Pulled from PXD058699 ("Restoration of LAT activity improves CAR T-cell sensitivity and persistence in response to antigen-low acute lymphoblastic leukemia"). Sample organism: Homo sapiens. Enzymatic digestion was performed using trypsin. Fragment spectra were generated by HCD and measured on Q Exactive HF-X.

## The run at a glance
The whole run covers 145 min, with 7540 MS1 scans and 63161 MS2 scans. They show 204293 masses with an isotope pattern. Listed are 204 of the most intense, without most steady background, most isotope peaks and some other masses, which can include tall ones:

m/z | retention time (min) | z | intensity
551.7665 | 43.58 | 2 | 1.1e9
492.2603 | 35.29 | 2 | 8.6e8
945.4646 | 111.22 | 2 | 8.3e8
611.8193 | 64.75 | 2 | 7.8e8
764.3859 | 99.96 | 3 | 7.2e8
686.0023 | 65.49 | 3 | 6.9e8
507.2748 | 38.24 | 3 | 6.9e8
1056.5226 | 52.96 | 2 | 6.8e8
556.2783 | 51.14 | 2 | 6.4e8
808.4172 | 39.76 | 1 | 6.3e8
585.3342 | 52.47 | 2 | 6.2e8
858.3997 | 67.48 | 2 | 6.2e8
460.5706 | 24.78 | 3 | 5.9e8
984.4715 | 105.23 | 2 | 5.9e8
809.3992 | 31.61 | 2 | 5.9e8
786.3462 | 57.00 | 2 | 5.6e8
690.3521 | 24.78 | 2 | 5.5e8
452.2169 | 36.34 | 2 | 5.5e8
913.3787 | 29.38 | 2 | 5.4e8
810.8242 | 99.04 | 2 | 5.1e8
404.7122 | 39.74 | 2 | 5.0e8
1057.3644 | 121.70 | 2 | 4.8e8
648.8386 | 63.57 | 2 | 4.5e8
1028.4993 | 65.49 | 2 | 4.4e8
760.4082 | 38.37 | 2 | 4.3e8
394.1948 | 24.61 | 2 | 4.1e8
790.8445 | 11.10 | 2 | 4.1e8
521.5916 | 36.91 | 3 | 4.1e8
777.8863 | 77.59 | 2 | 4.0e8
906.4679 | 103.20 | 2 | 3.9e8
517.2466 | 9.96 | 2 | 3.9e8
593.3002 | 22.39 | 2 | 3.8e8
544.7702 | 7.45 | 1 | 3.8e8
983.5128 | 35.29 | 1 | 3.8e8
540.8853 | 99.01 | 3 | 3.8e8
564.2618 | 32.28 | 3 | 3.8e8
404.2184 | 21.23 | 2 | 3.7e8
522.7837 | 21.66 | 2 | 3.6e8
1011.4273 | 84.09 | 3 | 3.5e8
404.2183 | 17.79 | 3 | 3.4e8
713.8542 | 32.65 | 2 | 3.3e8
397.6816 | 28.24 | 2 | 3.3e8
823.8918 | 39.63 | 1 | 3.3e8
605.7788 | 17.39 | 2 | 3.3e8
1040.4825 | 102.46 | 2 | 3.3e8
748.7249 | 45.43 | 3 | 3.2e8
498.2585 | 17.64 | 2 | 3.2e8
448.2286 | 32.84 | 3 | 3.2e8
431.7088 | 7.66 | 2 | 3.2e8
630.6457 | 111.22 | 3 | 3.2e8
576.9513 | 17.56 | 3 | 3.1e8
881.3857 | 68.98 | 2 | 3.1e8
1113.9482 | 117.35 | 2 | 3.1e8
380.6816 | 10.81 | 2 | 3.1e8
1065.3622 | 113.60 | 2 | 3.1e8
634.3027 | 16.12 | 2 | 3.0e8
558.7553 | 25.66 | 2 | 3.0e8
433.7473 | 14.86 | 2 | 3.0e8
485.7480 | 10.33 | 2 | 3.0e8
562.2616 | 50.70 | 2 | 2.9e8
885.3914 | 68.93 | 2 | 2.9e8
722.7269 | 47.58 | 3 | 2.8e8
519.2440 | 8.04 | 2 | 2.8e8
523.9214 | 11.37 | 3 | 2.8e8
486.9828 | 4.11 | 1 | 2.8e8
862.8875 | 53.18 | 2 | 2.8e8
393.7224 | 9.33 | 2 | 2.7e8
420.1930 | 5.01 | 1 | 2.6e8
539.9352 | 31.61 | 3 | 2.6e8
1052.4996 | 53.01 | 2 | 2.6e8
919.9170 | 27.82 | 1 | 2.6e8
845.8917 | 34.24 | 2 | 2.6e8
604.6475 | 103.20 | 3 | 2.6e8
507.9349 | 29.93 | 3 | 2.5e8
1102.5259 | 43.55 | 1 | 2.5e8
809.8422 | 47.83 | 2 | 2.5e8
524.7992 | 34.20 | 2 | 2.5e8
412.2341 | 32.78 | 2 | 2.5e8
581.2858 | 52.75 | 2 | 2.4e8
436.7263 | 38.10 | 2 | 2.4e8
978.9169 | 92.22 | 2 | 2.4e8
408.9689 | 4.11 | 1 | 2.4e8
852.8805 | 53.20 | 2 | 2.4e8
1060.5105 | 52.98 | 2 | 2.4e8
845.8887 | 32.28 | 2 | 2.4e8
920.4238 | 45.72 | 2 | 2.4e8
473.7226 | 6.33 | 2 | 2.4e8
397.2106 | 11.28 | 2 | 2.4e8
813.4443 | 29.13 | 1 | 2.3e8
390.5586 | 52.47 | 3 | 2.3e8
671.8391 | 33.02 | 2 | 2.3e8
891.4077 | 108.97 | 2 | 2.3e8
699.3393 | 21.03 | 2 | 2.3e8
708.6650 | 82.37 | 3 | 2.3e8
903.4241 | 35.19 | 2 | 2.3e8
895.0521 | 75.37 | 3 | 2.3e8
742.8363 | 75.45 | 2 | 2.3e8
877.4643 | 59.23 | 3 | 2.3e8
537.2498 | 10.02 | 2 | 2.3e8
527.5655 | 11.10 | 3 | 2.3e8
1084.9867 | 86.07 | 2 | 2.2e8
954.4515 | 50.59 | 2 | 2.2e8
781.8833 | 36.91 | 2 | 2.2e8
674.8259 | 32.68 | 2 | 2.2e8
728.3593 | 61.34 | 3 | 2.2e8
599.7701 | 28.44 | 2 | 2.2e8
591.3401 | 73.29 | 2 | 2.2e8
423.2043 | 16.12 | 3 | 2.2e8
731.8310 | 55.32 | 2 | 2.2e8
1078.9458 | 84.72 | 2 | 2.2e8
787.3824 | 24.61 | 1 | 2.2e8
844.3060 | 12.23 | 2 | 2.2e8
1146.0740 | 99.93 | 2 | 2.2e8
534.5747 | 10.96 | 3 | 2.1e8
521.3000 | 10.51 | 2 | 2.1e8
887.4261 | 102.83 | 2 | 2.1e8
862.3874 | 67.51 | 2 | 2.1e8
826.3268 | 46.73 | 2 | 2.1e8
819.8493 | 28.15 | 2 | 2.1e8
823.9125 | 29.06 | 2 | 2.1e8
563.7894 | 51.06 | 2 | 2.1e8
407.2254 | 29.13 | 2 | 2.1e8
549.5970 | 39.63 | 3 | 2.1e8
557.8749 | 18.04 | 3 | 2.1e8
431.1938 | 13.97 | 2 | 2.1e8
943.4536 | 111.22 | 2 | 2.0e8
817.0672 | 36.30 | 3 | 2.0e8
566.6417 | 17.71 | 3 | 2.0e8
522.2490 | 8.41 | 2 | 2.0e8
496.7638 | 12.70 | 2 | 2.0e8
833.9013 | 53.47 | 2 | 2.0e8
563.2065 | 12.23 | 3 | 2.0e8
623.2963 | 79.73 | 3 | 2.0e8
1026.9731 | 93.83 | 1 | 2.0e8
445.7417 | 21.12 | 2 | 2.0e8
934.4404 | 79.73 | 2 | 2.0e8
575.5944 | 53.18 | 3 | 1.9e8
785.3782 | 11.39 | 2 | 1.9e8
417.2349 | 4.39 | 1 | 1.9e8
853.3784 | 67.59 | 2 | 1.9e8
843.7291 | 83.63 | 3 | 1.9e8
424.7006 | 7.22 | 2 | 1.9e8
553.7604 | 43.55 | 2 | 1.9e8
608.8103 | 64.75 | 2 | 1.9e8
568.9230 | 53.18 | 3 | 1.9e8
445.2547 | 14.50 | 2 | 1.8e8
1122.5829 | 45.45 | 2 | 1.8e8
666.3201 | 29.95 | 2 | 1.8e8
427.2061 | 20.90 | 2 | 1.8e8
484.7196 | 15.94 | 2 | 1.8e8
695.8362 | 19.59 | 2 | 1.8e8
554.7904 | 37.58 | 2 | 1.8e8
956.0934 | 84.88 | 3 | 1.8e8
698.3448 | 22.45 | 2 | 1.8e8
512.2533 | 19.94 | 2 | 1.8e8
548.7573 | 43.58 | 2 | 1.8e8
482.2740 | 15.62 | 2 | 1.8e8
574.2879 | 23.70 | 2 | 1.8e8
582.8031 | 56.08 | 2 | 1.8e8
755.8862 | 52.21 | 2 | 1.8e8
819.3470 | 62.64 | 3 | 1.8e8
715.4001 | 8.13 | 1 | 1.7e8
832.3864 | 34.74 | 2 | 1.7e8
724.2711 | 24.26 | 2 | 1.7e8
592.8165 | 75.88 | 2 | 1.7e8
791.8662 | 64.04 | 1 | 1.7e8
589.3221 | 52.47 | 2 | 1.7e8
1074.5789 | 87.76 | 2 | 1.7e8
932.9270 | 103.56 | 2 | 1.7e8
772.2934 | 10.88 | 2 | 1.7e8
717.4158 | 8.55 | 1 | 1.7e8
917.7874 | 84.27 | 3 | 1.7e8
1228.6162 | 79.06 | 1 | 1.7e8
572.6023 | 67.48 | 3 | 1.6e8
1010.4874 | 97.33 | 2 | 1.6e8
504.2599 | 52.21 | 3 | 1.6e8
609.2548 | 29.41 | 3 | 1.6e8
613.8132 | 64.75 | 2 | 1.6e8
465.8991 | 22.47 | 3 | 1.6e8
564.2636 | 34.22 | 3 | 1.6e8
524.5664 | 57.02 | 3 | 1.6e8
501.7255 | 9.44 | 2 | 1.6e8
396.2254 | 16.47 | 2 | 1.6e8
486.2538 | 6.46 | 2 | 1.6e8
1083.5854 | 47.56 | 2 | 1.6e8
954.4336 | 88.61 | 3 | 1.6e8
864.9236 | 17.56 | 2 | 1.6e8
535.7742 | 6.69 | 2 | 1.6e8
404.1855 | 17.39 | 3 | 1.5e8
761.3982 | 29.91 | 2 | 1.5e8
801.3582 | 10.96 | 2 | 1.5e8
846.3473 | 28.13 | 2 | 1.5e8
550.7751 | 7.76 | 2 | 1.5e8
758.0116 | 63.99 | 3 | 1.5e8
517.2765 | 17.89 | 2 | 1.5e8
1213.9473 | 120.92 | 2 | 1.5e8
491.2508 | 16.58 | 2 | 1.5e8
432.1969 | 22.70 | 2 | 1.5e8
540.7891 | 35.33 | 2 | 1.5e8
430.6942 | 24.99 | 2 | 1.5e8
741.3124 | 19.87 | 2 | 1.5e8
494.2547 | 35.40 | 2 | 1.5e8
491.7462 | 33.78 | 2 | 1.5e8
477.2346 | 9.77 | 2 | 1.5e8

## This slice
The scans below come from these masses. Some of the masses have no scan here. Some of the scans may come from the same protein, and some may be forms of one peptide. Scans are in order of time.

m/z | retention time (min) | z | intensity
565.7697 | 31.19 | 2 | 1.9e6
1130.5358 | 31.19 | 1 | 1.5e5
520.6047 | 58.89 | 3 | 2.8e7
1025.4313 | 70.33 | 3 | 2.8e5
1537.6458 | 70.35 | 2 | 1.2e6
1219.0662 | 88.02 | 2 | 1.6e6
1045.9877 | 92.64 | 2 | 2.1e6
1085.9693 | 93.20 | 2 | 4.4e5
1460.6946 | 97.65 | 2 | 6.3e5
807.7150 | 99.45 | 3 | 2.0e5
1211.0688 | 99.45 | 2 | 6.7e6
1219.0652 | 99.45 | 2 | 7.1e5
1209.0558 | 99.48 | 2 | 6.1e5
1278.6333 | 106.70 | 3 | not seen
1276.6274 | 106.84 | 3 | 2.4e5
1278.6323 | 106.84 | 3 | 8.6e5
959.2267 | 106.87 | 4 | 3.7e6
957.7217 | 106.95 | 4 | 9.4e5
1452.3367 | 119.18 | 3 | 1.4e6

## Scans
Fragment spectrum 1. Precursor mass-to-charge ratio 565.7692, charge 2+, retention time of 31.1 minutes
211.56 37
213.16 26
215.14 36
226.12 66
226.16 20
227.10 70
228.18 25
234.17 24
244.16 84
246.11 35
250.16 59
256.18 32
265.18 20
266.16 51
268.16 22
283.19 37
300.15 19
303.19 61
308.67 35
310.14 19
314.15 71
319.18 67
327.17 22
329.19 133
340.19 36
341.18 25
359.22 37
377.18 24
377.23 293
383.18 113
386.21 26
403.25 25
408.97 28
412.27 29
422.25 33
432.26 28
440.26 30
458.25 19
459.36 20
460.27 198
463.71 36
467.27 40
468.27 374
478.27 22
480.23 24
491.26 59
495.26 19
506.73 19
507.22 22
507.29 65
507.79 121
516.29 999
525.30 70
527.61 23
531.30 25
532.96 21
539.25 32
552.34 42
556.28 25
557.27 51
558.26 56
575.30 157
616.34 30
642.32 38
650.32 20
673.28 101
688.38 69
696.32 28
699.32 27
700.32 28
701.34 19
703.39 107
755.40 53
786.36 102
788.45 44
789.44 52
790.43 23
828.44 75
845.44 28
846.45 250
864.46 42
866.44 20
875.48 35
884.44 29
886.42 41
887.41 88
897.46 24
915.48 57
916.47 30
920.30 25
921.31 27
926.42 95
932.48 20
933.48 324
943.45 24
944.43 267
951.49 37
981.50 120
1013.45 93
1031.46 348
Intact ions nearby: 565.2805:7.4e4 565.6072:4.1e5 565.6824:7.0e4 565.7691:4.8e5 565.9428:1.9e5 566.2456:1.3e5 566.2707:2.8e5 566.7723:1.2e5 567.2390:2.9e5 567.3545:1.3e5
Best match: VSGTLDT(ph)PEK(+4)
Certainty: 99%
Source protein: MKI67 FHA domain-interacting nucleolar phosphoprotein (NIFK, Q9BYG3)
Peak identities: b3-H2O+ at 226.12 | SGT internal at 246.11 | b4-H2O+ at 327.17 | y3-H2O+ at 359.22 | y3+ at 377.23 | y4-H3PO4+ at 460.27 | y8-H2O++ at 463.71 | y5-H3PO4+ at 575.30 | y5+ at 673.28 | y6-H3PO4+ at 688.38 | y6+ at 786.36 | y7-H3PO4+ at 789.44 | y8-H3PO4+ at 846.45 | y7+ at 887.41 | y8-H2O+ at 926.42 | y9-H3PO4+ at 933.48 | y8+ at 944.43 | y9-H2O+ at 1013.45 | y9+ at 1031.46

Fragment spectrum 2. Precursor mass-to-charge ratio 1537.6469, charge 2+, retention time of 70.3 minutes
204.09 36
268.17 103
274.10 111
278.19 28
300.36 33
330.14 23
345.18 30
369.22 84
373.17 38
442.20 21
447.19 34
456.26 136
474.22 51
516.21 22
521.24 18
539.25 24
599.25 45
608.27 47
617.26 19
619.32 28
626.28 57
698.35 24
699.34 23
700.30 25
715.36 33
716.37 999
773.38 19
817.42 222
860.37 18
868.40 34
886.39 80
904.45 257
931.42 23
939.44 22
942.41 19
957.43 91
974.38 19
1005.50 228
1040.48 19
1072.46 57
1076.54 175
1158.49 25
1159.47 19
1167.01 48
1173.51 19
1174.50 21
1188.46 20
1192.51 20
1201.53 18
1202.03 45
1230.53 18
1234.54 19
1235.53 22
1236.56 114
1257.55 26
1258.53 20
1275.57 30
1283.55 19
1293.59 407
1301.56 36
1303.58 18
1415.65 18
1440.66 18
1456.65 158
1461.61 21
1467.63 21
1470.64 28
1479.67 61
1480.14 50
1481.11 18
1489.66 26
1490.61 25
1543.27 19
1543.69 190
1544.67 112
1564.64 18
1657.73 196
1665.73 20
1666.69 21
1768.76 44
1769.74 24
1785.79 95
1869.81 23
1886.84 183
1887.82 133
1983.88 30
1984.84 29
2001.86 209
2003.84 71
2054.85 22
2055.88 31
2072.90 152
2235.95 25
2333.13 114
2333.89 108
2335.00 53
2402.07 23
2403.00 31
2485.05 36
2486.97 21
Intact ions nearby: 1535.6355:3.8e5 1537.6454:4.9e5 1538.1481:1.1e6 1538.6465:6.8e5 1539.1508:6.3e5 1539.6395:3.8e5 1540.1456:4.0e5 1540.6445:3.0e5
Best match: SADVTTS(ph)PYADTQNSYGC(cam)ATSTPYSTSR(+6)
Certainty: 95%
Source protein: Hamartin (TSC1, Q92574)
Peak identities: y2+ at 268.17 | b3+ at 274.10 | QNS internal at 330.14 | a4+ at 345.18 | y3+ at 369.22 | b4+ at 373.17 | PYAD internal at 447.19 | y4+ at 456.26 | b5+ at 474.22 | y5+ at 619.32 | y6-H2O+ at 698.35 | y6-NH3+ at 699.34 | y6+ at 716.37 | y7+ at 817.42 | y8+ at 904.45 | y9+ at 1005.50 | y10+ at 1076.54 | y21-NH3++ at 1158.49 | y21++ at 1167.01 | b11+ at 1188.46 | y22-H3PO4++ at 1201.53 | y22-H3PO4++ isotope at 1202.03 | y11+ at 1236.56 | y12-H2O+ at 1275.57 | y12+ at 1293.59 | y13+ at 1456.65 | y14+ at 1543.69 | y15+ at 1657.73 | y16-NH3+ at 1768.76 | y16+ at 1785.79 | y17-NH3+ at 1869.81 | y17+ at 1886.84 | y18-H2O+ at 1983.88 | y18-NH3+ at 1984.84 | y18+ at 2001.86 | y19-NH3+ at 2055.88 | y19+ at 2072.90 | y20+ at 2235.95 | y22-H3PO4+ at 2402.07

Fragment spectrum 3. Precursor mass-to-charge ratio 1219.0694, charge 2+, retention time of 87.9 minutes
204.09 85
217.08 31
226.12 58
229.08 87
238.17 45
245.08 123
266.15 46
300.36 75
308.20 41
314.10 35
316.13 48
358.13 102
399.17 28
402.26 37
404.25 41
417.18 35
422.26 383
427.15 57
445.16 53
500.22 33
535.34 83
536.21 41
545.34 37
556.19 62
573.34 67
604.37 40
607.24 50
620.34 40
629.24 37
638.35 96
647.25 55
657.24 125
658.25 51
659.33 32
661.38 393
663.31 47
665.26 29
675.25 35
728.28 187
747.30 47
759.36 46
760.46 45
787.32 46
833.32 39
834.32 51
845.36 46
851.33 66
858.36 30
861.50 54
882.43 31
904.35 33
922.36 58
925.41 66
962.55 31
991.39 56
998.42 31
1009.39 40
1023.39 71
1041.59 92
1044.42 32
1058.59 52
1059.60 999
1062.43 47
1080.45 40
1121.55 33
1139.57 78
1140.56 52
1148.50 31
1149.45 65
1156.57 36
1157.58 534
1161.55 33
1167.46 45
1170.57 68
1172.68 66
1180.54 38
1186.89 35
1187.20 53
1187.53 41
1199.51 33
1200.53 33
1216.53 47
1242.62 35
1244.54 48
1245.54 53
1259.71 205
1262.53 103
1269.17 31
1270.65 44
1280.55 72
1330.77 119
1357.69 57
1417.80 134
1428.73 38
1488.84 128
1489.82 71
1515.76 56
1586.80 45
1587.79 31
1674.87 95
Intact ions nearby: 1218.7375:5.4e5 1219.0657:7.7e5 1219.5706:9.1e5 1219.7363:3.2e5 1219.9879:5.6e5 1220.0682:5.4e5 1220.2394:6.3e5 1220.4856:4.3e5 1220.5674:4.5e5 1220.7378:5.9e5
Best match: WETTM(ox)GEASASIPTTVGS(ph)LPSSK(+4)
Certainty: 98%
Source protein: Hamartin (TSC1, Q92574)
Peak identities: y2+ at 238.17 | b2+ at 316.13 | b3-H2O+ at 399.17 | y4-H2O+ at 404.25 | b3+ at 417.18 | y4+ at 422.26 | b4-H2O+ at 500.22 | y5+ at 535.34 | y6-H3PO4+ at 604.37 | b5-H2O+ at 647.25 | y7-H3PO4+ at 661.38 | b5+ at 665.26 | y7+ at 759.36 | y8-H3PO4+ at 760.46 | b7-CH4SO+ at 787.32 | b7-H2O+ at 833.32 | b7+ at 851.33 | b8-CH4SO+ at 858.36 | y9-H3PO4+ at 861.50 | b8-H2O+ at 904.35 | b8+ at 922.36 | y10-H3PO4+ at 962.55 | b9-H2O+ at 991.39 | b9+ at 1009.39 | y11-H3PO4+ at 1059.60 | b10-H2O+ at 1062.43 | b10+ at 1080.45 | y11-H2O+ at 1139.57 | y11-NH3+ at 1140.56 | b11-H2O+ at 1149.45 | y11+ at 1157.58 | b11+ at 1167.46 | y12-H3PO4+ at 1172.68 | y13-H3PO4+ at 1259.71 | b12-H2O+ at 1262.53 | y12+ at 1270.65 | b12+ at 1280.55 | y14-H3PO4+ at 1330.77 | y13+ at 1357.69 | y15-H3PO4+ at 1417.80 | y14+ at 1428.73 | y16-H3PO4+ at 1488.84 | y15+ at 1515.76 | y16+ at 1586.80 | y18-H3PO4+ at 1674.87

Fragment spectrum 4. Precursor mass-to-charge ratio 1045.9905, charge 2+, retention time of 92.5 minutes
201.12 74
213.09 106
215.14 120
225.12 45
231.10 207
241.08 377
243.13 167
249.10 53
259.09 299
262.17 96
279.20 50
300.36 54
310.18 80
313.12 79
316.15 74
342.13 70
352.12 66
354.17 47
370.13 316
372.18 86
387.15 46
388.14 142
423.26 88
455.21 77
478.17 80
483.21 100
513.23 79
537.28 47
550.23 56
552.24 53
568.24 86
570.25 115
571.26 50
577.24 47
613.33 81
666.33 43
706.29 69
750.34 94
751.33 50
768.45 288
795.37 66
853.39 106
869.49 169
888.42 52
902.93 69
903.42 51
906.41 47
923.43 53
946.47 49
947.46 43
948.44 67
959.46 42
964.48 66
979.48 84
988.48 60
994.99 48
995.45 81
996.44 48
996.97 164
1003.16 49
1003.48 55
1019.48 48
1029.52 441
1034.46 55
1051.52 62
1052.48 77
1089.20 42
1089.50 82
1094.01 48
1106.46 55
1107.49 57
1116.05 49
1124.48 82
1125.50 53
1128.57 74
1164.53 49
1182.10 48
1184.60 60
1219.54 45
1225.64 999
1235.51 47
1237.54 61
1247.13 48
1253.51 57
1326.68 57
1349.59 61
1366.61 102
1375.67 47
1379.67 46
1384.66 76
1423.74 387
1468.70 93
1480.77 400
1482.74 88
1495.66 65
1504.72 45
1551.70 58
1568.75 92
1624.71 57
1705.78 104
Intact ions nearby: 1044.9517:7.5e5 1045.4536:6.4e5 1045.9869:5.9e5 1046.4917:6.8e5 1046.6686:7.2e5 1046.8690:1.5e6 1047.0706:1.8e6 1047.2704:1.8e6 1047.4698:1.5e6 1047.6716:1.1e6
Best match: TVDS(ph)QGPTPVC(cam)TPTFLER(+6)
Certainty: 90%
Source protein: MKI67 FHA domain-interacting nucleolar phosphoprotein (NIFK, Q9BYG3)
Peak identities: b2+ at 201.12 | y2+ at 310.18 | b3+ at 316.15 | y3+ at 423.26 | b5-H3PO4+ at 513.23 | b6-H3PO4+ at 570.25 | y10++ at 613.33 | y7+ at 869.49 | y15++ at 888.42 | y17-H3PO4++ at 946.47 | b10-H3PO4+ at 964.48 | y8+ at 1029.52 | y10+ at 1225.64 | y11+ at 1326.68 | y12+ at 1423.74 | y13+ at 1480.77

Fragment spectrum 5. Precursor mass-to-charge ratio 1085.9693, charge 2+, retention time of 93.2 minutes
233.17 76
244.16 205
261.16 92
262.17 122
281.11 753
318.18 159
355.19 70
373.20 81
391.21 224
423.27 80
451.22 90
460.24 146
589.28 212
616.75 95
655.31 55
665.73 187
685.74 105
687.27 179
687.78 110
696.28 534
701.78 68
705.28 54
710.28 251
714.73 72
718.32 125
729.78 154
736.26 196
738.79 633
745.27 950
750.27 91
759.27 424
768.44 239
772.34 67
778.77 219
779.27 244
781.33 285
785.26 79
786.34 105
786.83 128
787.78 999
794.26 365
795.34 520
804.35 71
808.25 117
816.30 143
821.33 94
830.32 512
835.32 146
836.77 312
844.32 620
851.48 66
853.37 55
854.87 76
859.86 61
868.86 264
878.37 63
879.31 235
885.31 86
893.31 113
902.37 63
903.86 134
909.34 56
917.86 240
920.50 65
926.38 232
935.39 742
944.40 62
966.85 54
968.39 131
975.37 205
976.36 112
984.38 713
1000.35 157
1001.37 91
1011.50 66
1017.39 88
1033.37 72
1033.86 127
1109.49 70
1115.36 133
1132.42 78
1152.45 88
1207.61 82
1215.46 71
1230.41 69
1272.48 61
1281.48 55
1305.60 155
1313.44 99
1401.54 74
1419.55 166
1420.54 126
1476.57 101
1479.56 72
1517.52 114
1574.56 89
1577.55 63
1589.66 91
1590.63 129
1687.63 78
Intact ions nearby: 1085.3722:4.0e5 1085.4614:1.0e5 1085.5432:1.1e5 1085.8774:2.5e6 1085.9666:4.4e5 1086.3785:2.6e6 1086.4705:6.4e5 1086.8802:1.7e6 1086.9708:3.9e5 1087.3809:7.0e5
Best match: T(ph)VDSQGPTPVC(cam)T(ph)PTFLER(+6)
Certainty: 30%
Competing matches: TVDS(ph)QGPTPVC(cam)T(ph)PTFLER(+6), 10%; another sequence or form, 60%
Localization is not certain.
Source protein: MKI67 FHA domain-interacting nucleolar phosphoprotein (NIFK, Q9BYG3), if the peptide is right
Peak identities, assuming the first: y3+ at 423.27 | y6+ at 768.44 | y13-NH3++ at 772.34 | y7-H3PO4+ at 851.48 | y8-H3PO4+ at 1011.50 | y8+ at 1109.49 | y10-H3PO4+ at 1207.61 | y10+ at 1305.60

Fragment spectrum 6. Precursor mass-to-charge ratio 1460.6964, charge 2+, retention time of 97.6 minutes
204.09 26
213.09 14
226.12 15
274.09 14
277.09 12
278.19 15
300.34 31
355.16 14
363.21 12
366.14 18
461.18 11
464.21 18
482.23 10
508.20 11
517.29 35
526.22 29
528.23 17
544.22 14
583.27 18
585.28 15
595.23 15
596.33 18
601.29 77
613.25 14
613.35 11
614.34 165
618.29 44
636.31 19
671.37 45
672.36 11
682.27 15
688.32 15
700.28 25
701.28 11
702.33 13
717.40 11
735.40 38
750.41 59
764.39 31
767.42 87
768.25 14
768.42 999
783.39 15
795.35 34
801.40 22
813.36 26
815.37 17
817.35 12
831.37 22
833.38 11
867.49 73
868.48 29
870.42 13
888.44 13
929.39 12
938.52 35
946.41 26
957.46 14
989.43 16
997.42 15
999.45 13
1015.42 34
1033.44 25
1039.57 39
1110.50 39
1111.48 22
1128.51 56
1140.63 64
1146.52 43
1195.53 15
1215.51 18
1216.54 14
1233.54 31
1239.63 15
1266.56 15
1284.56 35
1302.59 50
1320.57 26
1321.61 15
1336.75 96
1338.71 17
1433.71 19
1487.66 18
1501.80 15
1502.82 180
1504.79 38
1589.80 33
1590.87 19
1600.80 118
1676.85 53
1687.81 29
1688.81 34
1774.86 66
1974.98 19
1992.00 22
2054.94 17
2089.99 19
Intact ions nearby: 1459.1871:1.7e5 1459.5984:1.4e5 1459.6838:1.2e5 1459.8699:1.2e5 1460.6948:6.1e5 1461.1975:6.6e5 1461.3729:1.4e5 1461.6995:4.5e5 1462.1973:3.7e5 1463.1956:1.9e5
Best match: EDTPTSSLDSLSSPS(ph)PVTTAVPGPPGPDK(+4)
Certainty: 99%
Source protein: Rho GTPase-activating protein 10 (ARHGAP10, A1A4S6)
Peak identities: PD internal at 213.09 | y3+ at 363.21 | PS(ph)PV internal at 461.18 | y5+ at 517.29 | b5-H2O+ at 526.22 | b5+ at 544.22 | y6-H2O+ at 596.33 | PTSSLD internal at 601.29 | b6-H2O+ at 613.25 | y6+ at 614.34 | y7+ at 671.37 | b7-H2O+ at 700.28 | y8-H2O+ at 750.41 | y8+ at 768.42 | b8-H2O+ at 813.36 | b8+ at 831.37 | y9+ at 867.49 | y10+ at 938.52 | b9+ at 946.41 | b10-H2O+ at 1015.42 | b10+ at 1033.44 | y11+ at 1039.57 | b11-H2O+ at 1128.51 | y12+ at 1140.63 | b11+ at 1146.52 | b12-H2O+ at 1215.51 | b12+ at 1233.54 | b13-H2O+ at 1302.59 | b13+ at 1320.57 | y14+ at 1336.75 | y16-H3PO4+ at 1502.82 | y16+ at 1600.80 | y18-H3PO4+ at 1676.85 | y17+ at 1687.81 | y17+ isotope at 1688.81 | y18+ at 1774.86 | y20+ at 1974.98 | y21-H3PO4+ at 1992.00 | b21-H3PO4+ at 2054.94 | y21+ at 2089.99

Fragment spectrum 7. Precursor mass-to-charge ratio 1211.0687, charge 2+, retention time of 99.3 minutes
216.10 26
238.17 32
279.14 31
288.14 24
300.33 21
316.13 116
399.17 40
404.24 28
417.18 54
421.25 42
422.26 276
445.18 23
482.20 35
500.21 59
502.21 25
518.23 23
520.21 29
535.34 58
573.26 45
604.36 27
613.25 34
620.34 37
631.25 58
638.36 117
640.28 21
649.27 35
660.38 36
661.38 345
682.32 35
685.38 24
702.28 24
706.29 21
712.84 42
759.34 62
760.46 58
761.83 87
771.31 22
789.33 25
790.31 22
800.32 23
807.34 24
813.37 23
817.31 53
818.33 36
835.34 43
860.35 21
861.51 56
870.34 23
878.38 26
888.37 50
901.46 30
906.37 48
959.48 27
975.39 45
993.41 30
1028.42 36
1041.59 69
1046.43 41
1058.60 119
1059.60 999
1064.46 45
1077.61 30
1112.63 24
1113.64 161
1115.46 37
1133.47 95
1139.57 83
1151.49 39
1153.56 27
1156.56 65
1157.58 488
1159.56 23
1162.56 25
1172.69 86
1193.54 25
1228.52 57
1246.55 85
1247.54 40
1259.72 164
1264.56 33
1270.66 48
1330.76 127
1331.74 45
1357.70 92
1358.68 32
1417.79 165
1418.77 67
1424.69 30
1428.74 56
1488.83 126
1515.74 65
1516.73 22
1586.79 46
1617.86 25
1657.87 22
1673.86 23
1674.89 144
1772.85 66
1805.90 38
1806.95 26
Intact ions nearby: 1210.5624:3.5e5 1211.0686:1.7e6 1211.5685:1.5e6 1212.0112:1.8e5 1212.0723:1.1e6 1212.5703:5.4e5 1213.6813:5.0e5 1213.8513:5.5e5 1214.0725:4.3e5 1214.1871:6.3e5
Against scan 3, the neutral mass is about 16.00 Da lighter. The peaks in common include scan 3's y4+, y5+, y11+, y12+, y13+, y14+, y15+ and y16+. Shifted by that mass: that scan's b5+ to 649.27, b7+ to 835.34, b8+ to 906.37, b9+ to 993.41, b11+ to 1151.49.
Best match: WETTMGEASASIPTTVGS(ph)LPSSK(+4)
Certainty: 99%
Source protein: Hamartin (TSC1, Q92574)
Peak identities: y2+ at 238.17 | a2+ at 288.14 | b2+ at 316.13 | b3-H2O+ at 399.17 | y4-H2O+ at 404.24 | b3+ at 417.18 | y4+ at 422.26 | b4-H2O+ at 500.21 | b4+ at 518.23 | y5+ at 535.34 | y6-H3PO4+ at 604.36 | b5-H2O+ at 631.25 | b5+ at 649.27 | y7-H3PO4+ at 661.38 | b6+ at 706.29 | y8-H3PO4+ at 760.46 | a7+ at 807.34 | b7-H2O+ at 817.31 | b7+ at 835.34 | y9-H3PO4+ at 861.51 | a8+ at 878.38 | b8-H2O+ at 888.37 | b8+ at 906.37 | y9+ at 959.48 | b9-H2O+ at 975.39 | b9+ at 993.41 | b10-H2O+ at 1046.43 | y11-H3PO4+ at 1059.60 | b11-H2O+ at 1133.47 | y11-H2O+ at 1139.57 | b11+ at 1151.49 | y11+ at 1157.58 | y12-H3PO4+ at 1172.69 | b12-H2O+ at 1246.55 | y13-H3PO4+ at 1259.72 | b12+ at 1264.56 | y12+ at 1270.66 | y14-H3PO4+ at 1330.76 | y13+ at 1357.70 | y15-H3PO4+ at 1417.79 | y14+ at 1428.74 | y16-H3PO4+ at 1488.83 | y15+ at 1515.74 | y16+ at 1586.79 | y17-H3PO4+ at 1617.86 | y18-H3PO4+ at 1674.89 | y18+ at 1772.85 | y19-H3PO4+ at 1805.90

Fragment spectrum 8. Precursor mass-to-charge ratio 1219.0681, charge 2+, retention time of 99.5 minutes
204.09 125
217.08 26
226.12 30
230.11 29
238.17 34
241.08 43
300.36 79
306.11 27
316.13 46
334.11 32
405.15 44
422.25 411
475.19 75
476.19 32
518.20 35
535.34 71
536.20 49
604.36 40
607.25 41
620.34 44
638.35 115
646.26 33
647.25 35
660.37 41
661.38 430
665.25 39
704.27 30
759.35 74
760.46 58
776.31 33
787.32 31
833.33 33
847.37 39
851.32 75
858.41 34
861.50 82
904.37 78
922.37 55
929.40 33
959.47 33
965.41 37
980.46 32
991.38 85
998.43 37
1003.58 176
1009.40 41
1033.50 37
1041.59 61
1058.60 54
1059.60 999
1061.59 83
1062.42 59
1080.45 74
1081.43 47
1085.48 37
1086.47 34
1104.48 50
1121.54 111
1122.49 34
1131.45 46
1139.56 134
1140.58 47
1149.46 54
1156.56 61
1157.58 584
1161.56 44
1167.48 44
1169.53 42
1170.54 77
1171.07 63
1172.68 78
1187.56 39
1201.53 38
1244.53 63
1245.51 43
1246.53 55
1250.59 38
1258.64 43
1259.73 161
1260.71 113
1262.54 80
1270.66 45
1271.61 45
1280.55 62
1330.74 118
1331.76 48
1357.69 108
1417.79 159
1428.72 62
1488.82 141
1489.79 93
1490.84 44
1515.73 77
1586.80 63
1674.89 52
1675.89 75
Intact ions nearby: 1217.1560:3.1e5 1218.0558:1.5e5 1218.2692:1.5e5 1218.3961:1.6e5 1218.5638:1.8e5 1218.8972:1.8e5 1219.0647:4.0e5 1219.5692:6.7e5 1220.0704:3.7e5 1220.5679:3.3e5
Same precursor as scan 3, but 12 min later. The peaks in common include scan 3's y4+, y5+, y7+, y11+, y12+, y13+, y14+ and y16+.
Best match: WETTM(ox)GEASASIPTTVGS(ph)LPSSK(+4)
Certainty: 99%
Source protein: Hamartin (TSC1, Q92574)
Peak identities: ASA internal at 230.11 | y2+ at 238.17 | TM(ox)G internal at 306.11 | b2+ at 316.13 | M(ox)GEA internal at 405.15 | y4+ at 422.25 | y5+ at 535.34 | y6-H3PO4+ at 604.36 | b5-H2O+ at 647.25 | y7-H3PO4+ at 661.38 | b5+ at 665.25 | b6-H2O+ at 704.27 | y7+ at 759.35 | y8-H3PO4+ at 760.46 | b7-CH4SO+ at 787.32 | b7+ at 851.32 | y8+ at 858.41 | y9-H3PO4+ at 861.50 | b8+ at 922.37 | y9+ at 959.47 | b9-H2O+ at 991.38 | b9+ at 1009.40 | y11-H3PO4+ at 1059.60 | b10-H2O+ at 1062.42 | b10+ at 1080.45 | y11-H2O+ at 1139.56 | b11-H2O+ at 1149.46 | y11+ at 1157.58 | b11+ at 1167.48 | y12-H3PO4+ at 1172.68 | y13-H3PO4+ at 1259.73 | b12-H2O+ at 1262.54 | y12+ at 1270.66 | b12+ at 1280.55 | y14-H3PO4+ at 1330.74 | y13+ at 1357.69 | y15-H3PO4+ at 1417.79 | y14+ at 1428.72 | y16-H3PO4+ at 1488.82 | y16+ at 1586.80 | y18-H3PO4+ at 1674.89 | y18-H3PO4+ isotope at 1675.89

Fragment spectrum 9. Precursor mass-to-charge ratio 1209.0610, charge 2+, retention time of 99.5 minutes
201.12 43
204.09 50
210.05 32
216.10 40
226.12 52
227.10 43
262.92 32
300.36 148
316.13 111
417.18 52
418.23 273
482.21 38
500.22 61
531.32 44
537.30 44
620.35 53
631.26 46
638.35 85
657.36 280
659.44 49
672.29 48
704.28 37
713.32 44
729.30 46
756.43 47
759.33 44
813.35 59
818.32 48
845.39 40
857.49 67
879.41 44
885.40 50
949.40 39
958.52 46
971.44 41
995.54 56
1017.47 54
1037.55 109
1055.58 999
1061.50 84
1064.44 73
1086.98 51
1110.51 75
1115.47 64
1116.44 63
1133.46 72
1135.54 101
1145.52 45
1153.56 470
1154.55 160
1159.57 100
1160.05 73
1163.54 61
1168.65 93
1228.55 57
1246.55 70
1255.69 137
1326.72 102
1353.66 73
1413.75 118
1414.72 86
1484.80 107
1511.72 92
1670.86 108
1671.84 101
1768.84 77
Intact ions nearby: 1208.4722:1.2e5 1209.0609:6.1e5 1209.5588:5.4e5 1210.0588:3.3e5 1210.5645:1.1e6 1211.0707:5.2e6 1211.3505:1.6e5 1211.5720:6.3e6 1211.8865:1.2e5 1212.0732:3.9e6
Against scan 7, the neutral mass is about 4.02 Da lighter. The peaks in common include scan 7's b2+ and b3+. Shifted by that mass: scan 7's y4+ to 418.23, y5+ to 531.32, y11+ to 1153.56, y13+ to 1353.66, y15+ to 1511.72.
Best match: WETTMGEASASIPTTVGS(ph)LPSSK
Certainty: 99%
Source protein: Hamartin (TSC1, Q92574)
Peak identities: SI internal at 201.12 | b2+ at 316.13 | b3+ at 417.18 | y4+ at 418.23 | b4-H2O+ at 500.22 | y5+ at 531.32 | b5-H2O+ at 631.26 | y7-H3PO4+ at 657.36 | y8-H3PO4+ at 756.43 | y9-H3PO4+ at 857.49 | y10-H3PO4+ at 958.52 | y11-H3PO4+ at 1055.58 | b10+ at 1064.44 | b11-H2O+ at 1133.46 | y11-H2O+ at 1135.54 | y11+ at 1153.56 | p-H3PO4++ at 1160.05 | y12-H3PO4+ at 1168.65 | b12-H2O+ at 1246.55 | y13-H3PO4+ at 1255.69 | y14-H3PO4+ at 1326.72 | y13+ at 1353.66 | y15-H3PO4+ at 1413.75 | y16-H3PO4+ at 1484.80 | y15+ at 1511.72 | y18-H3PO4+ at 1670.86 | y18+ at 1768.84

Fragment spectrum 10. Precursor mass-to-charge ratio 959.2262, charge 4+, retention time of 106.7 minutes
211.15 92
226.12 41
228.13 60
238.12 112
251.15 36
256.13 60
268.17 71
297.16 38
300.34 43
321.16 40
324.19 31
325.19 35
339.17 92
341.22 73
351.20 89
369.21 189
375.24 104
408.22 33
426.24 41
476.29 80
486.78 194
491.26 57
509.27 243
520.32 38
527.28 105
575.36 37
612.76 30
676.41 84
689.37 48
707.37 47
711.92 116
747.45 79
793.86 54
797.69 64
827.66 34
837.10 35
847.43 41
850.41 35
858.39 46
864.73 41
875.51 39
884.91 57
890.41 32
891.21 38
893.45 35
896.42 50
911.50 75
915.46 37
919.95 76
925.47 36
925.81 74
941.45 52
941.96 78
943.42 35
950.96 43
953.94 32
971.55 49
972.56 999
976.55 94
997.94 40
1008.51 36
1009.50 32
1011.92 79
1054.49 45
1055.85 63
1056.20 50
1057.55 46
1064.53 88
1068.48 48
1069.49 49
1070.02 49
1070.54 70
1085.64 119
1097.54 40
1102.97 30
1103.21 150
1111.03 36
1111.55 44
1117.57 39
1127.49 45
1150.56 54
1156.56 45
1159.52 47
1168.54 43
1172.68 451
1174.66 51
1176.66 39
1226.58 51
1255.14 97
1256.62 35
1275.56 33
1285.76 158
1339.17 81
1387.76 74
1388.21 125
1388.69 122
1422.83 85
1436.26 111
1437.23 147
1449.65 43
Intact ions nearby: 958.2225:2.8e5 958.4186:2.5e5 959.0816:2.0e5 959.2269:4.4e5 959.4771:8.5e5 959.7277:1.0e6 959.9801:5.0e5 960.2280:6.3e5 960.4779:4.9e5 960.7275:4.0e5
Best match: GTPLGTPATS(ph)PPPAPLC(cam)HSDDYVHISLPQATVTPPR(+6)
Certainty: 85%
Competing matches: GTPLGTPAT(ph)SPPPAPLC(cam)HSDDYVHISLPQATVTPPR(+6), 10%
Localization is not certain.
Source protein: Hamartin (TSC1, Q92574)
Peak identities, assuming the first: PL internal at 211.15 | PQ internal at 226.12 | a3+ at 228.13 | b3-H2O+ at 238.12 | HI internal at 251.15 | b3+ at 256.13 | PLG internal at 268.17 | PQA internal at 297.16 | a4+ at 341.22 | b4-H2O+ at 351.20 | b4+ at 369.21 | y3+ at 375.24 | b5-H2O+ at 408.22 | b5+ at 426.24 | y4+ at 476.29 | y9++ at 486.78 | b6-H2O+ at 509.27 | b6+ at 527.28 | y5+ at 575.36 | y6+ at 676.41 | y13++ at 711.92 | y7+ at 747.45 | y22+++ at 837.10 | y8+ at 875.51 | y25+++ at 925.47 | y25+++ isotope at 925.81 | y9+ at 972.56 | y10+ at 1085.64 | y30+++ at 1103.21 | y11+ at 1172.68 | y22++ at 1255.14 | y12+ at 1285.76 | y13+ at 1422.83

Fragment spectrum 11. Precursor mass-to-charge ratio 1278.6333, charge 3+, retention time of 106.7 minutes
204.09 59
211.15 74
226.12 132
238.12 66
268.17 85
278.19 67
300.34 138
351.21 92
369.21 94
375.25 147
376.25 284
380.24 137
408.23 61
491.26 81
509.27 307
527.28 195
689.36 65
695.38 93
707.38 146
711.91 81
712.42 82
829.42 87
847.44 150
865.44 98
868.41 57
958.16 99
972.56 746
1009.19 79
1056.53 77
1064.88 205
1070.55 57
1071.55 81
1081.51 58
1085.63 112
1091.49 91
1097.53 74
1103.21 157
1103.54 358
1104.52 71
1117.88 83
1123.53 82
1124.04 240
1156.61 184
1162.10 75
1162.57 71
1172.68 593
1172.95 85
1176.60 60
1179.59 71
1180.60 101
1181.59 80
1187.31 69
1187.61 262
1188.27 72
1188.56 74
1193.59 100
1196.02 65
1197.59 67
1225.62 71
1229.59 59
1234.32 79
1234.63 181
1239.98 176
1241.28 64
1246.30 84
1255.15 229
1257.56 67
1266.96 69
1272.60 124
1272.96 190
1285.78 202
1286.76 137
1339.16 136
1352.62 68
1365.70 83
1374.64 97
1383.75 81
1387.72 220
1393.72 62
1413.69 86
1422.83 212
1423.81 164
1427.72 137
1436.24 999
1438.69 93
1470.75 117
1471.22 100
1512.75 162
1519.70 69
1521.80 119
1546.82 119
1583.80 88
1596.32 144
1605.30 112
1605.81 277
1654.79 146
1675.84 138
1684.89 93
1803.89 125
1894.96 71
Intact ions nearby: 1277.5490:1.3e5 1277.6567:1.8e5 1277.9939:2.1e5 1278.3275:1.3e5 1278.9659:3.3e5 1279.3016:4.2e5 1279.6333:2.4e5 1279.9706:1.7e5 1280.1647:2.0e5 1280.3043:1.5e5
Same neutral mass as scan 10, at another charge and at about the same time. Shared peaks include scan 10's y3+, y9+, y10+, y11+, y12+, y13+, y13++ and y22++.
Best match: GTPLGTPATS(ph)PPPAPLC(cam)HSDDYVHISLPQATVTPPR(+6)
Certainty: 90%
Source protein: Hamartin (TSC1, Q92574)
Peak identities: PL internal at 211.15 | PQ internal at 226.12 | b3-H2O+ at 238.12 | PLG internal at 268.17 | y2+ at 278.19 | b4-H2O+ at 351.21 | b4+ at 369.21 | y3+ at 375.25 | b5-H2O+ at 408.23 | b6-H2O+ at 509.27 | b6+ at 527.28 | b8+ at 695.38 | y13++ at 711.91 | y13++ isotope at 712.42 | b10-H3PO4+ at 865.44 | y9+ at 972.56 | y10+ at 1085.63 | b13-H3PO4+ at 1156.61 | y11+ at 1172.68 | y33+++ at 1193.59 | y21-H2O++ at 1197.59 | y22++ at 1255.15 | p-H2O+++ at 1272.60 | p-NH3+++ at 1272.96 | y12+ at 1285.78 | y24++ at 1339.16 | y25++ at 1387.72 | y13+ at 1422.83 | y26-NH3++ at 1427.72 | y26++ at 1436.24 | y27-H3PO4++ at 1470.75 | y30-H3PO4++ at 1605.30 | y30-H3PO4++ isotope at 1605.81

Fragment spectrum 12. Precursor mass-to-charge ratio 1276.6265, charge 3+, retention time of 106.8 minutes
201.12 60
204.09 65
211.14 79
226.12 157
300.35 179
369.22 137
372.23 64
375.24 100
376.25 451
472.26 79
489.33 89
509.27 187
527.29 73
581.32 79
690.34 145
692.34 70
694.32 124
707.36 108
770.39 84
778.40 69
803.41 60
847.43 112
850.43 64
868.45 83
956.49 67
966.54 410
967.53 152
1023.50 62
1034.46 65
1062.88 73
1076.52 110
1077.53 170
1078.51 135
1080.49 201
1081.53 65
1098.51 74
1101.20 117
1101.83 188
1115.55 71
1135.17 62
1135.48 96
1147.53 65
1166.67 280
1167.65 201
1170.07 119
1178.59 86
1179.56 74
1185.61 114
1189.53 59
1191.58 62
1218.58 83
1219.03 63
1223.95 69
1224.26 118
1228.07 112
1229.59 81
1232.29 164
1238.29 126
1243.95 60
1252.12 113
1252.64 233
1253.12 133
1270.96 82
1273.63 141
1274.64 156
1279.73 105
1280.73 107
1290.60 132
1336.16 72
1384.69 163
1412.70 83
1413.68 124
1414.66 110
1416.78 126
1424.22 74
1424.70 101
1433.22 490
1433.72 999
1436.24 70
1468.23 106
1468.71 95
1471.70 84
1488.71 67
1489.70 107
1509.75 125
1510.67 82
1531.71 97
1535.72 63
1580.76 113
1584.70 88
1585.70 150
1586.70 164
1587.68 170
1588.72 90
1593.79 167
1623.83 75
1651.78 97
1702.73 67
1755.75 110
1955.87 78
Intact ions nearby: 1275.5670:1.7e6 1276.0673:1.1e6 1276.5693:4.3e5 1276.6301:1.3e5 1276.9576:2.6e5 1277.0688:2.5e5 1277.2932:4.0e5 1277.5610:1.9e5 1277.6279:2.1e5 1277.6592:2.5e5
Relative to scan 10, the neutral mass is about 6.02 Da lighter. The peaks in common include that scan's b4+ and b6+. Shifted by that mass, divided by the ion's charge: that scan's y9+ to 966.54, y11+ to 1166.67, y12+ to 1279.73, y13+ to 1416.78, y22++ to 1252.12.
Best match: GTPLGTPATS(ph)PPPAPLC(cam)HSDDYVHISLPQATVTPPR
Certainty: 65%
Competing matches: GTPLGT(ph)PATSPPPAPLC(cam)HSDDYVHISLPQATVTPPR, 10%; GTPLGTPAT(ph)SPPPAPLC(cam)HSDDYVHISLPQATVTPPR, 10%; GT(ph)PLGTPATSPPPAPLC(cam)HSDDYVHISLPQATVTPPR, 5%
Localization is not certain.
Source protein: Hamartin (TSC1, Q92574)
Peak identities, assuming the first: b4+ at 369.22 | b6-H2O+ at 509.27 | b6+ at 527.29 | b9-H2O+ at 778.40 | y9+ at 966.54 | y11+ at 1166.67 | y33+++ at 1191.58 | p-H3PO4+++ at 1243.95 | y22++ at 1252.12 | p-NH3+++ at 1270.96 | y12+ at 1279.73 | y12+ isotope at 1280.73 | y24++ at 1336.16 | y25++ at 1384.69 | y13+ at 1416.78 | y26-H2O++ at 1424.22 | y26-NH3++ at 1424.70 | y26++ at 1433.22 | y26++ isotope at 1433.72 | b29-NH3++ at 1535.72 | y29-H2O++ at 1593.79

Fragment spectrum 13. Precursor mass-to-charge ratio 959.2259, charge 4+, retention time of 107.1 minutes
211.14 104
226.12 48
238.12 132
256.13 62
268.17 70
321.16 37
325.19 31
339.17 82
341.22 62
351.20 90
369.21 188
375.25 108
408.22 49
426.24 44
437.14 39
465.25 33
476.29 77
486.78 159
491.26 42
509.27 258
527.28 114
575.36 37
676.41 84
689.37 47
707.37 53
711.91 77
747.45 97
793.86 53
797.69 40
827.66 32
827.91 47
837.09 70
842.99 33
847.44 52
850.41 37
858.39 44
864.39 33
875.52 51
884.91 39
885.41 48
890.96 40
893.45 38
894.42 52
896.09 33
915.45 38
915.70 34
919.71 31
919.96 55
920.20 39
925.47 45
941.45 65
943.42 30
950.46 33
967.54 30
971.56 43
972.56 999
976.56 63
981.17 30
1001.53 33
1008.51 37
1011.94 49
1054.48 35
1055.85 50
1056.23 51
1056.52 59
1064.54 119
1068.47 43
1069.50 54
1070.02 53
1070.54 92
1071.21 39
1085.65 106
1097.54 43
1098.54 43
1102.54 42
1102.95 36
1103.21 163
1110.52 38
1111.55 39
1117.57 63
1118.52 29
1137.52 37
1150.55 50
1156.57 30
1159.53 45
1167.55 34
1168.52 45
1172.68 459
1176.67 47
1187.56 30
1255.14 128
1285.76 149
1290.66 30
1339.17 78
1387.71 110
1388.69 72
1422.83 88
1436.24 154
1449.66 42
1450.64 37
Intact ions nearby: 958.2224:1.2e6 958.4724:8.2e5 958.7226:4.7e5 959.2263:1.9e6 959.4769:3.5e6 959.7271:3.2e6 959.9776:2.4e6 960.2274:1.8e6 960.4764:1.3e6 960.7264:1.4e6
The same precursor as scan 10 and at about the same time. The peaks in common include scan 10's y11+, y12+, y13+, y13++, y22++, y22+++, y25+++ and y30+++.
Best match: GTPLGTPATS(ph)PPPAPLC(cam)HSDDYVHISLPQATVTPPR(+6)
Certainty: 85%
Competing matches: GTPLGTPAT(ph)SPPPAPLC(cam)HSDDYVHISLPQATVTPPR(+6), 10%
Localization is not certain.
Source protein: Hamartin (TSC1, Q92574)
Peak identities, assuming the first: PL internal at 211.14 | PQ internal at 226.12 | b3-H2O+ at 238.12 | b3+ at 256.13 | PLG internal at 268.17 | a4+ at 341.22 | b4-H2O+ at 351.20 | b4+ at 369.21 | y3+ at 375.25 | b5-H2O+ at 408.22 | b5+ at 426.24 | PATS(ph) internal at 437.14 | y4+ at 476.29 | y9++ at 486.78 | b6-H2O+ at 509.27 | b6+ at 527.28 | y5+ at 575.36 | y6+ at 676.41 | y13++ at 711.91 | y7+ at 747.45 | y22+++ at 837.09 | y15++ at 842.99 | y8+ at 875.52 | y34++++ at 919.71 | y34++++ isotope at 919.96 | y34++++ 2nd isotope at 920.20 | y25+++ at 925.47 | y9+ at 972.56 | y18++ at 1001.53 | y10+ at 1085.65 | y30+++ at 1103.21 | y11+ at 1172.68 | y22++ at 1255.14 | y12+ at 1285.76 | y23++ at 1290.66 | y24++ at 1339.17 | y25++ at 1387.71 | y13+ at 1422.83 | y26++ at 1436.24

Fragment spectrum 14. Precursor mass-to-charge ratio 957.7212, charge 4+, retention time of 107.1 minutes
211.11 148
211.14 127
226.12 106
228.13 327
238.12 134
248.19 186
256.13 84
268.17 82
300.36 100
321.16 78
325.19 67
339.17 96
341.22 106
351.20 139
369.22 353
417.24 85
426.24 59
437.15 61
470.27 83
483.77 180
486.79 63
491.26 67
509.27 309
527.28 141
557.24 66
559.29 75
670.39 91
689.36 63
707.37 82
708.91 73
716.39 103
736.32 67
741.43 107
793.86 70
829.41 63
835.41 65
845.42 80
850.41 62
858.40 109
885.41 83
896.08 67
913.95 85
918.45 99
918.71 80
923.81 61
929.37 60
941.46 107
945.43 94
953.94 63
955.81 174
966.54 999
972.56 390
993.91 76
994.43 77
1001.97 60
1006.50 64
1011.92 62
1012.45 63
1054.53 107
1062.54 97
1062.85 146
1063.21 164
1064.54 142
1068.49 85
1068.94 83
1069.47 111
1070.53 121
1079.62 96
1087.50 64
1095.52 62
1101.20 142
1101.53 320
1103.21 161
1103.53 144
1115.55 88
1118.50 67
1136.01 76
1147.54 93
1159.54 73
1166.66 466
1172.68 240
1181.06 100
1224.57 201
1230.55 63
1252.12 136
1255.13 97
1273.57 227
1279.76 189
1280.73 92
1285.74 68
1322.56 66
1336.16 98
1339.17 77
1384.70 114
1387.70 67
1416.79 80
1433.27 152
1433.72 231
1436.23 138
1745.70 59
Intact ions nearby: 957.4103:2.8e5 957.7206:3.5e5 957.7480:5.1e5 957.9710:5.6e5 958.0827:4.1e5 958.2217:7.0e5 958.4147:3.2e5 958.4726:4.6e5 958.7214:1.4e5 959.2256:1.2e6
Relative to scan 13, the neutral mass is about 6.02 Da lighter. Recurring here: that scan's b3+, b4+, b5+ and b6+. Moved by the same mass, divided by the ion's charge: that scan's y4+ to 470.27, y6+ to 670.39, y7+ to 741.43, y9+ to 966.54, y9++ to 483.77.
Best match: GTPLGTPATS(ph)PPPAPLC(cam)HSDDYVHISLPQATVTPPR
Certainty: 80%
Competing matches: GTPLGTPAT(ph)SPPPAPLC(cam)HSDDYVHISLPQATVTPPR, 10%
Localization is not certain.
Source protein: Hamartin (TSC1, Q92574)
Peak identities, assuming the first: a3+ at 228.13 | b3-H2O+ at 238.12 | b3+ at 256.13 | PLG internal at 268.17 | a4+ at 341.22 | b4-H2O+ at 351.20 | b4+ at 369.22 | b5+ at 426.24 | PATS(ph) internal at 437.15 | y4+ at 470.27 | y9++ at 483.77 | b6-H2O+ at 509.27 | b6+ at 527.28 | y6+ at 670.39 | y13++ at 708.91 | y7+ at 741.43 | y26+++ at 955.81 | y9+ at 966.54 | y10+ at 1079.62 | y30+++ at 1101.20 | y30+++ isotope at 1101.53 | y11+ at 1166.66 | y22++ at 1252.12 | y12+ at 1279.76 | y24++ at 1336.16 | y25++ at 1384.70 | y13+ at 1416.79

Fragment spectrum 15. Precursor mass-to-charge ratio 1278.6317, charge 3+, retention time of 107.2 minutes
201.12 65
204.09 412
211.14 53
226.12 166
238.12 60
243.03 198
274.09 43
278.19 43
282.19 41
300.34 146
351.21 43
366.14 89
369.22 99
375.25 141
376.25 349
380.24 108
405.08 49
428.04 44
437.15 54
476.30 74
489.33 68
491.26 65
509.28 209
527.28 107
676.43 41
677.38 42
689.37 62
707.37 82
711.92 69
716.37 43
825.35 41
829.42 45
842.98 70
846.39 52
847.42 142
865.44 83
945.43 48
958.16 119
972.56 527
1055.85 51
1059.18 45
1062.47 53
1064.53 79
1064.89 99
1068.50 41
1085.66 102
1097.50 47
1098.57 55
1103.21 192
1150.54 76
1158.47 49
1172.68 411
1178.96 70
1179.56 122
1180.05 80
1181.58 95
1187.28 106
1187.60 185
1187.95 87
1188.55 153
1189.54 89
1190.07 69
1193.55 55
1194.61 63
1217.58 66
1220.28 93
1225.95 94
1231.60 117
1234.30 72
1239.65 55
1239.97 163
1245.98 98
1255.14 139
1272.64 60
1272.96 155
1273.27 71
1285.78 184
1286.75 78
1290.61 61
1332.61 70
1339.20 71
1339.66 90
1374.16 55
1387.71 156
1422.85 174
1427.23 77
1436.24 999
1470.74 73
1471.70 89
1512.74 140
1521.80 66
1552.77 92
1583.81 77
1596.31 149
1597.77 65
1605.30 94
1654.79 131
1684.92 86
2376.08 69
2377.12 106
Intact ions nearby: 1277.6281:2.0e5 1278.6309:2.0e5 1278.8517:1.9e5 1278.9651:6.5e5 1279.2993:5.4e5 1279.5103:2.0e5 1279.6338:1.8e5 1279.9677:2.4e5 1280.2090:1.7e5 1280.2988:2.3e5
The same neutral mass as scan 13, in a different charge state and at about the same time. Recurring here: that scan's y11+, y12+, y13++, y15++, y22++, y24++, y25++ and y26++.
Best match: GTPLGTPATS(ph)PPPAPLC(cam)HSDDYVHISLPQATVTPPR(+6)
Certainty: 85%
Competing matches: another sequence or form, 15%
Source protein: Hamartin (TSC1, Q92574)
Peak identities: b3-H2O+ at 238.12 | y2+ at 278.19 | b4-H2O+ at 351.21 | b4+ at 369.22 | y3+ at 375.25 | PATS(ph) internal at 437.15 | y4+ at 476.30 | b6-H2O+ at 509.28 | b6+ at 527.28 | y13++ at 711.92 | y15++ at 842.98 | b10-H3PO4+ at 865.44 | b10-H2O+ at 945.43 | y9+ at 972.56 | y10+ at 1085.66 | y11+ at 1172.68 | y34+++ at 1225.95 | p-H3PO4+++ at 1245.98 | y22++ at 1255.14 | p-H2O+++ at 1272.64 | p-NH3+++ at 1272.96 | y12+ at 1285.78 | y24++ at 1339.20 | y25++ at 1387.71 | y26-H2O++ at 1427.23 | y26++ at 1436.24 | y27-H3PO4++ at 1470.74 | y30-H3PO4++ at 1605.30

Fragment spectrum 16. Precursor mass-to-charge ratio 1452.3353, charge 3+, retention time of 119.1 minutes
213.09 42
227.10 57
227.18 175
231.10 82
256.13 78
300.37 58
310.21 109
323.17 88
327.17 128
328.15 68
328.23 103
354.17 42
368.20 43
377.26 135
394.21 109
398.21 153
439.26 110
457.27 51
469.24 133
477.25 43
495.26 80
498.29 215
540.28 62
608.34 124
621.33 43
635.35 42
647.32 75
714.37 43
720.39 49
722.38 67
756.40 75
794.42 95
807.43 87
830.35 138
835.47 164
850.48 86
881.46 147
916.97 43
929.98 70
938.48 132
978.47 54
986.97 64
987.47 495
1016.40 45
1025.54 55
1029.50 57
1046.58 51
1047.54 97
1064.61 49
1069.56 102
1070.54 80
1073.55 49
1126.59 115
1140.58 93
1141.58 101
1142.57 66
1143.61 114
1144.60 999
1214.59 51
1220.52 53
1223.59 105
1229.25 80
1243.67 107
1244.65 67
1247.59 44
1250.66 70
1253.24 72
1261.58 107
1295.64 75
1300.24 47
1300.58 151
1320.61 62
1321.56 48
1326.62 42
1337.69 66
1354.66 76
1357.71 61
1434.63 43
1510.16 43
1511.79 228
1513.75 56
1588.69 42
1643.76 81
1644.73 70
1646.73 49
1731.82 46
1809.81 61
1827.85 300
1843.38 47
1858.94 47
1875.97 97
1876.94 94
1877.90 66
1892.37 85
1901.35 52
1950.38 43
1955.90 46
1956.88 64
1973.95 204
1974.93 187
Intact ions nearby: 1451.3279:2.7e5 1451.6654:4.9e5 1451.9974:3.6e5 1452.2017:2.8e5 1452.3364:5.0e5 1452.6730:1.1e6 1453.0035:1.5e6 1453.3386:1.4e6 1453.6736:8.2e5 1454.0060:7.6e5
Best match: LITEPPQATLWS(ph)PSMVC(cam)GMTTPPTS(ph)PGNVPPDLSHPYSK(+4)
Certainty: 55%
Competing matches: LITEPPQATLWSPS(ph)MVC(cam)GMTTPPTS(ph)PGNVPPDLSHPYSK(+4), 10%; LITEPPQATLWSPSMVC(cam)GMTT(ph)PPTS(ph)PGNVPPDLSHPYSK(+4), 10%; LITEPPQATLWS(ph)PSMVC(cam)GMTTPPT(ph)SPGNVPPDLSHPYSK(+4), 5%; another sequence or form, 20%
Localization is not certain.
Source protein: Hamartin (TSC1, Q92574)
Peak identities, assuming the first: PD internal at 213.09 | EP internal at 227.10 | b2+ at 227.18 | TE internal at 231.10 | b3-H2O+ at 310.21 | PPQ internal at 323.17 | TEP internal at 328.15 | b3+ at 328.23 | PGNV internal at 368.20 | PPQA internal at 394.21 | PQAT internal at 398.21 | b4-H2O+ at 439.26 | b4+ at 457.27 | PPQAT internal at 495.26 | y4+ at 498.29 | PPQATL internal at 608.34 | y5+ at 635.35 | PPDLSH internal at 647.32 | y6+ at 722.38 | y14++ at 756.40 | y7+ at 835.47 | b8+ at 850.48 | y18-H3PO4++ at 938.48 | y18-H2O++ at 978.47 | y18++ at 987.47 | b10-H2O+ at 1046.58 | y9+ at 1047.54 | b10+ at 1064.61 | y10-H2O+ at 1126.59 | y10+ at 1144.60 | y11+ at 1243.67 | y12+ at 1357.71 | y14+ at 1511.79 | y18-H3PO4+ at 1875.97 | y34-H2O++ at 1892.37 | y34++ at 1901.35 | y18-H2O+ at 1955.90 | y18+ at 1973.95

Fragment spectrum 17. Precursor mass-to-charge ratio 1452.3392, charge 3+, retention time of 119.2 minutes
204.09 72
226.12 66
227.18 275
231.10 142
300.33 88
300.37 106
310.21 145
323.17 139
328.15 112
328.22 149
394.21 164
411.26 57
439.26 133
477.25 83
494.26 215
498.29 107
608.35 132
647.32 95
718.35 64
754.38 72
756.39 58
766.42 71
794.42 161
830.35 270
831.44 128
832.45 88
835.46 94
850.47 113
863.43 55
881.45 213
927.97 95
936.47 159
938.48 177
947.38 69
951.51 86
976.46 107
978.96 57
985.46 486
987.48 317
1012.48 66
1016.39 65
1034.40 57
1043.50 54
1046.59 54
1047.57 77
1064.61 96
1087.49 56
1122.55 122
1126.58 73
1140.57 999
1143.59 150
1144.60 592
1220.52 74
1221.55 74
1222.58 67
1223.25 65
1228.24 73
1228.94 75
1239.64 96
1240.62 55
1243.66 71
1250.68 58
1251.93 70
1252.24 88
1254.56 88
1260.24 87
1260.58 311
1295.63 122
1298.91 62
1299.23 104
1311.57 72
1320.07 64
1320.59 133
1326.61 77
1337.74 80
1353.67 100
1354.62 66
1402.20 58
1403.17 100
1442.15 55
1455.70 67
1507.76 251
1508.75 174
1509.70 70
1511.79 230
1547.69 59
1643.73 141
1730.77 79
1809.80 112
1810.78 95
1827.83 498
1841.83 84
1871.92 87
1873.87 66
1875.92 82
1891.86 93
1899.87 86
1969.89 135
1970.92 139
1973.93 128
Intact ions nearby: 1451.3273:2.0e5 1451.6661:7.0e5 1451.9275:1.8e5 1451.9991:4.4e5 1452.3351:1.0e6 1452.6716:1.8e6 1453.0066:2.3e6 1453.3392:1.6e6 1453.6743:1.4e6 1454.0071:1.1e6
Best match: LITEPPQATLWS(ph)PSMVC(cam)GMTTPPTS(ph)PGNVPPDLSHPYSK(+4)
Certainty: 40%
Competing matches: LITEPPQATLWSPSMVC(cam)GMTT(ph)PPTS(ph)PGNVPPDLSHPYSK(+4), 20%; LITEPPQATLWSPS(ph)MVC(cam)GMTTPPTS(ph)PGNVPPDLSHPYSK(+4), 15%; LITEPPQATLWSPSMVC(cam)GMT(ph)TPPTS(ph)PGNVPPDLSHPYSK(+4), 5%; another sequence or form, 20%
Localization is not certain.
Source protein: Hamartin (TSC1, Q92574), if the peptide is right
Peak identities, assuming the first: b2+ at 227.18 | b3-H2O+ at 310.21 | PPQ internal at 323.17 | TEP internal at 328.15 | b3+ at 328.22 | PPQA internal at 394.21 | b4-H2O+ at 439.26 | y4+ at 498.29 | PPQATL internal at 608.35 | PPDLSH internal at 647.32 | y14++ at 756.39 | b8-H2O+ at 832.45 | y7+ at 835.46 | b8+ at 850.47 | y18-H3PO4++ at 938.48 | b9+ at 951.51 | y18-NH3++ at 978.96 | y18++ at 987.48 | b10-H2O+ at 1046.59 | b10-NH3+ at 1047.57 | b10+ at 1064.61 | y10-H2O+ at 1126.58 | y10+ at 1144.60 | y11+ at 1243.66 | b11+ at 1250.68 | y14+ at 1511.79 | y18+ at 1973.93

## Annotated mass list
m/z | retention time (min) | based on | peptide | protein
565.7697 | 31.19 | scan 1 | VSGTLDT(ph)PEK(+4) | NIFK
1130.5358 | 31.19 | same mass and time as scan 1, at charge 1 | VSGTLDT(ph)PEK(+4) | NIFK
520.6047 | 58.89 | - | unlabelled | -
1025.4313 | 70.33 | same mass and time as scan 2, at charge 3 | SADVTTS(ph)PYADTQNSYGC(cam)ATSTPYSTSR(+6) | TSC1
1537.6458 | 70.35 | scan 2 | SADVTTS(ph)PYADTQNSYGC(cam)ATSTPYSTSR(+6) | TSC1
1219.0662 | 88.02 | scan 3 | WETTM(ox)GEASASIPTTVGS(ph)LPSSK(+4) | TSC1
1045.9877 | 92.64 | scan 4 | TVDS(ph)QGPTPVC(cam)TPTFLER(+6) | NIFK
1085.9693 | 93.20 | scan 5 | T(ph)VDSQGPTPVC(cam)T(ph)PTFLER(+6) (only a guess) | NIFK, if the peptide is right
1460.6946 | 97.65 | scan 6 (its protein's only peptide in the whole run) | EDTPTSSLDSLSSPS(ph)PVTTAVPGPPGPDK(+4) | ARHGAP10 (rests on one peptide)
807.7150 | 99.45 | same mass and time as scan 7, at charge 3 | WETTMGEASASIPTTVGS(ph)LPSSK(+4) | TSC1
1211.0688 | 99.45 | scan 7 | WETTMGEASASIPTTVGS(ph)LPSSK(+4) | TSC1
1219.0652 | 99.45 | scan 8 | WETTM(ox)GEASASIPTTVGS(ph)LPSSK(+4) | TSC1
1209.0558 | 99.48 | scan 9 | WETTMGEASASIPTTVGS(ph)LPSSK | TSC1
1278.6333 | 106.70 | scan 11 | GTPLGTPATS(ph)PPPAPLC(cam)HSDDYVHISLPQATVTPPR(+6) | TSC1
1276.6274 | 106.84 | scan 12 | GTPLGTPATS(ph)PPPAPLC(cam)HSDDYVHISLPQATVTPPR (site uncertain) | TSC1
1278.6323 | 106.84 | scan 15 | GTPLGTPATS(ph)PPPAPLC(cam)HSDDYVHISLPQATVTPPR(+6) | TSC1
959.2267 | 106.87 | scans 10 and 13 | GTPLGTPATS(ph)PPPAPLC(cam)HSDDYVHISLPQATVTPPR(+6) (site uncertain) | TSC1
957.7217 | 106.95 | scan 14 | GTPLGTPATS(ph)PPPAPLC(cam)HSDDYVHISLPQATVTPPR (site uncertain) | TSC1
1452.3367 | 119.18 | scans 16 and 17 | LITEPPQATLWS(ph)PSMVC(cam)GMTTPPTS(ph)PGNVPPDLSHPYSK(+4) (site uncertain) | TSC1

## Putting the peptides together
- Scans 1 and 4: 2 peptides of MKI67 FHA domain-interacting nucleolar phosphoprotein (NIFK, Q9BYG3). These scans cover residues 217-244 of its 293 residues. Scan 5 may belong here too.
- Scans 2, 3, 7, 8, 9, 10, 11, 12, 13, 14, 15 and 16: 4 peptides of Hamartin (TSC1, Q92574). These scans cover residues 289-316, 337-375, 385-420 and 1063-1085 of its 1164 residues. Scan 17 may belong here too.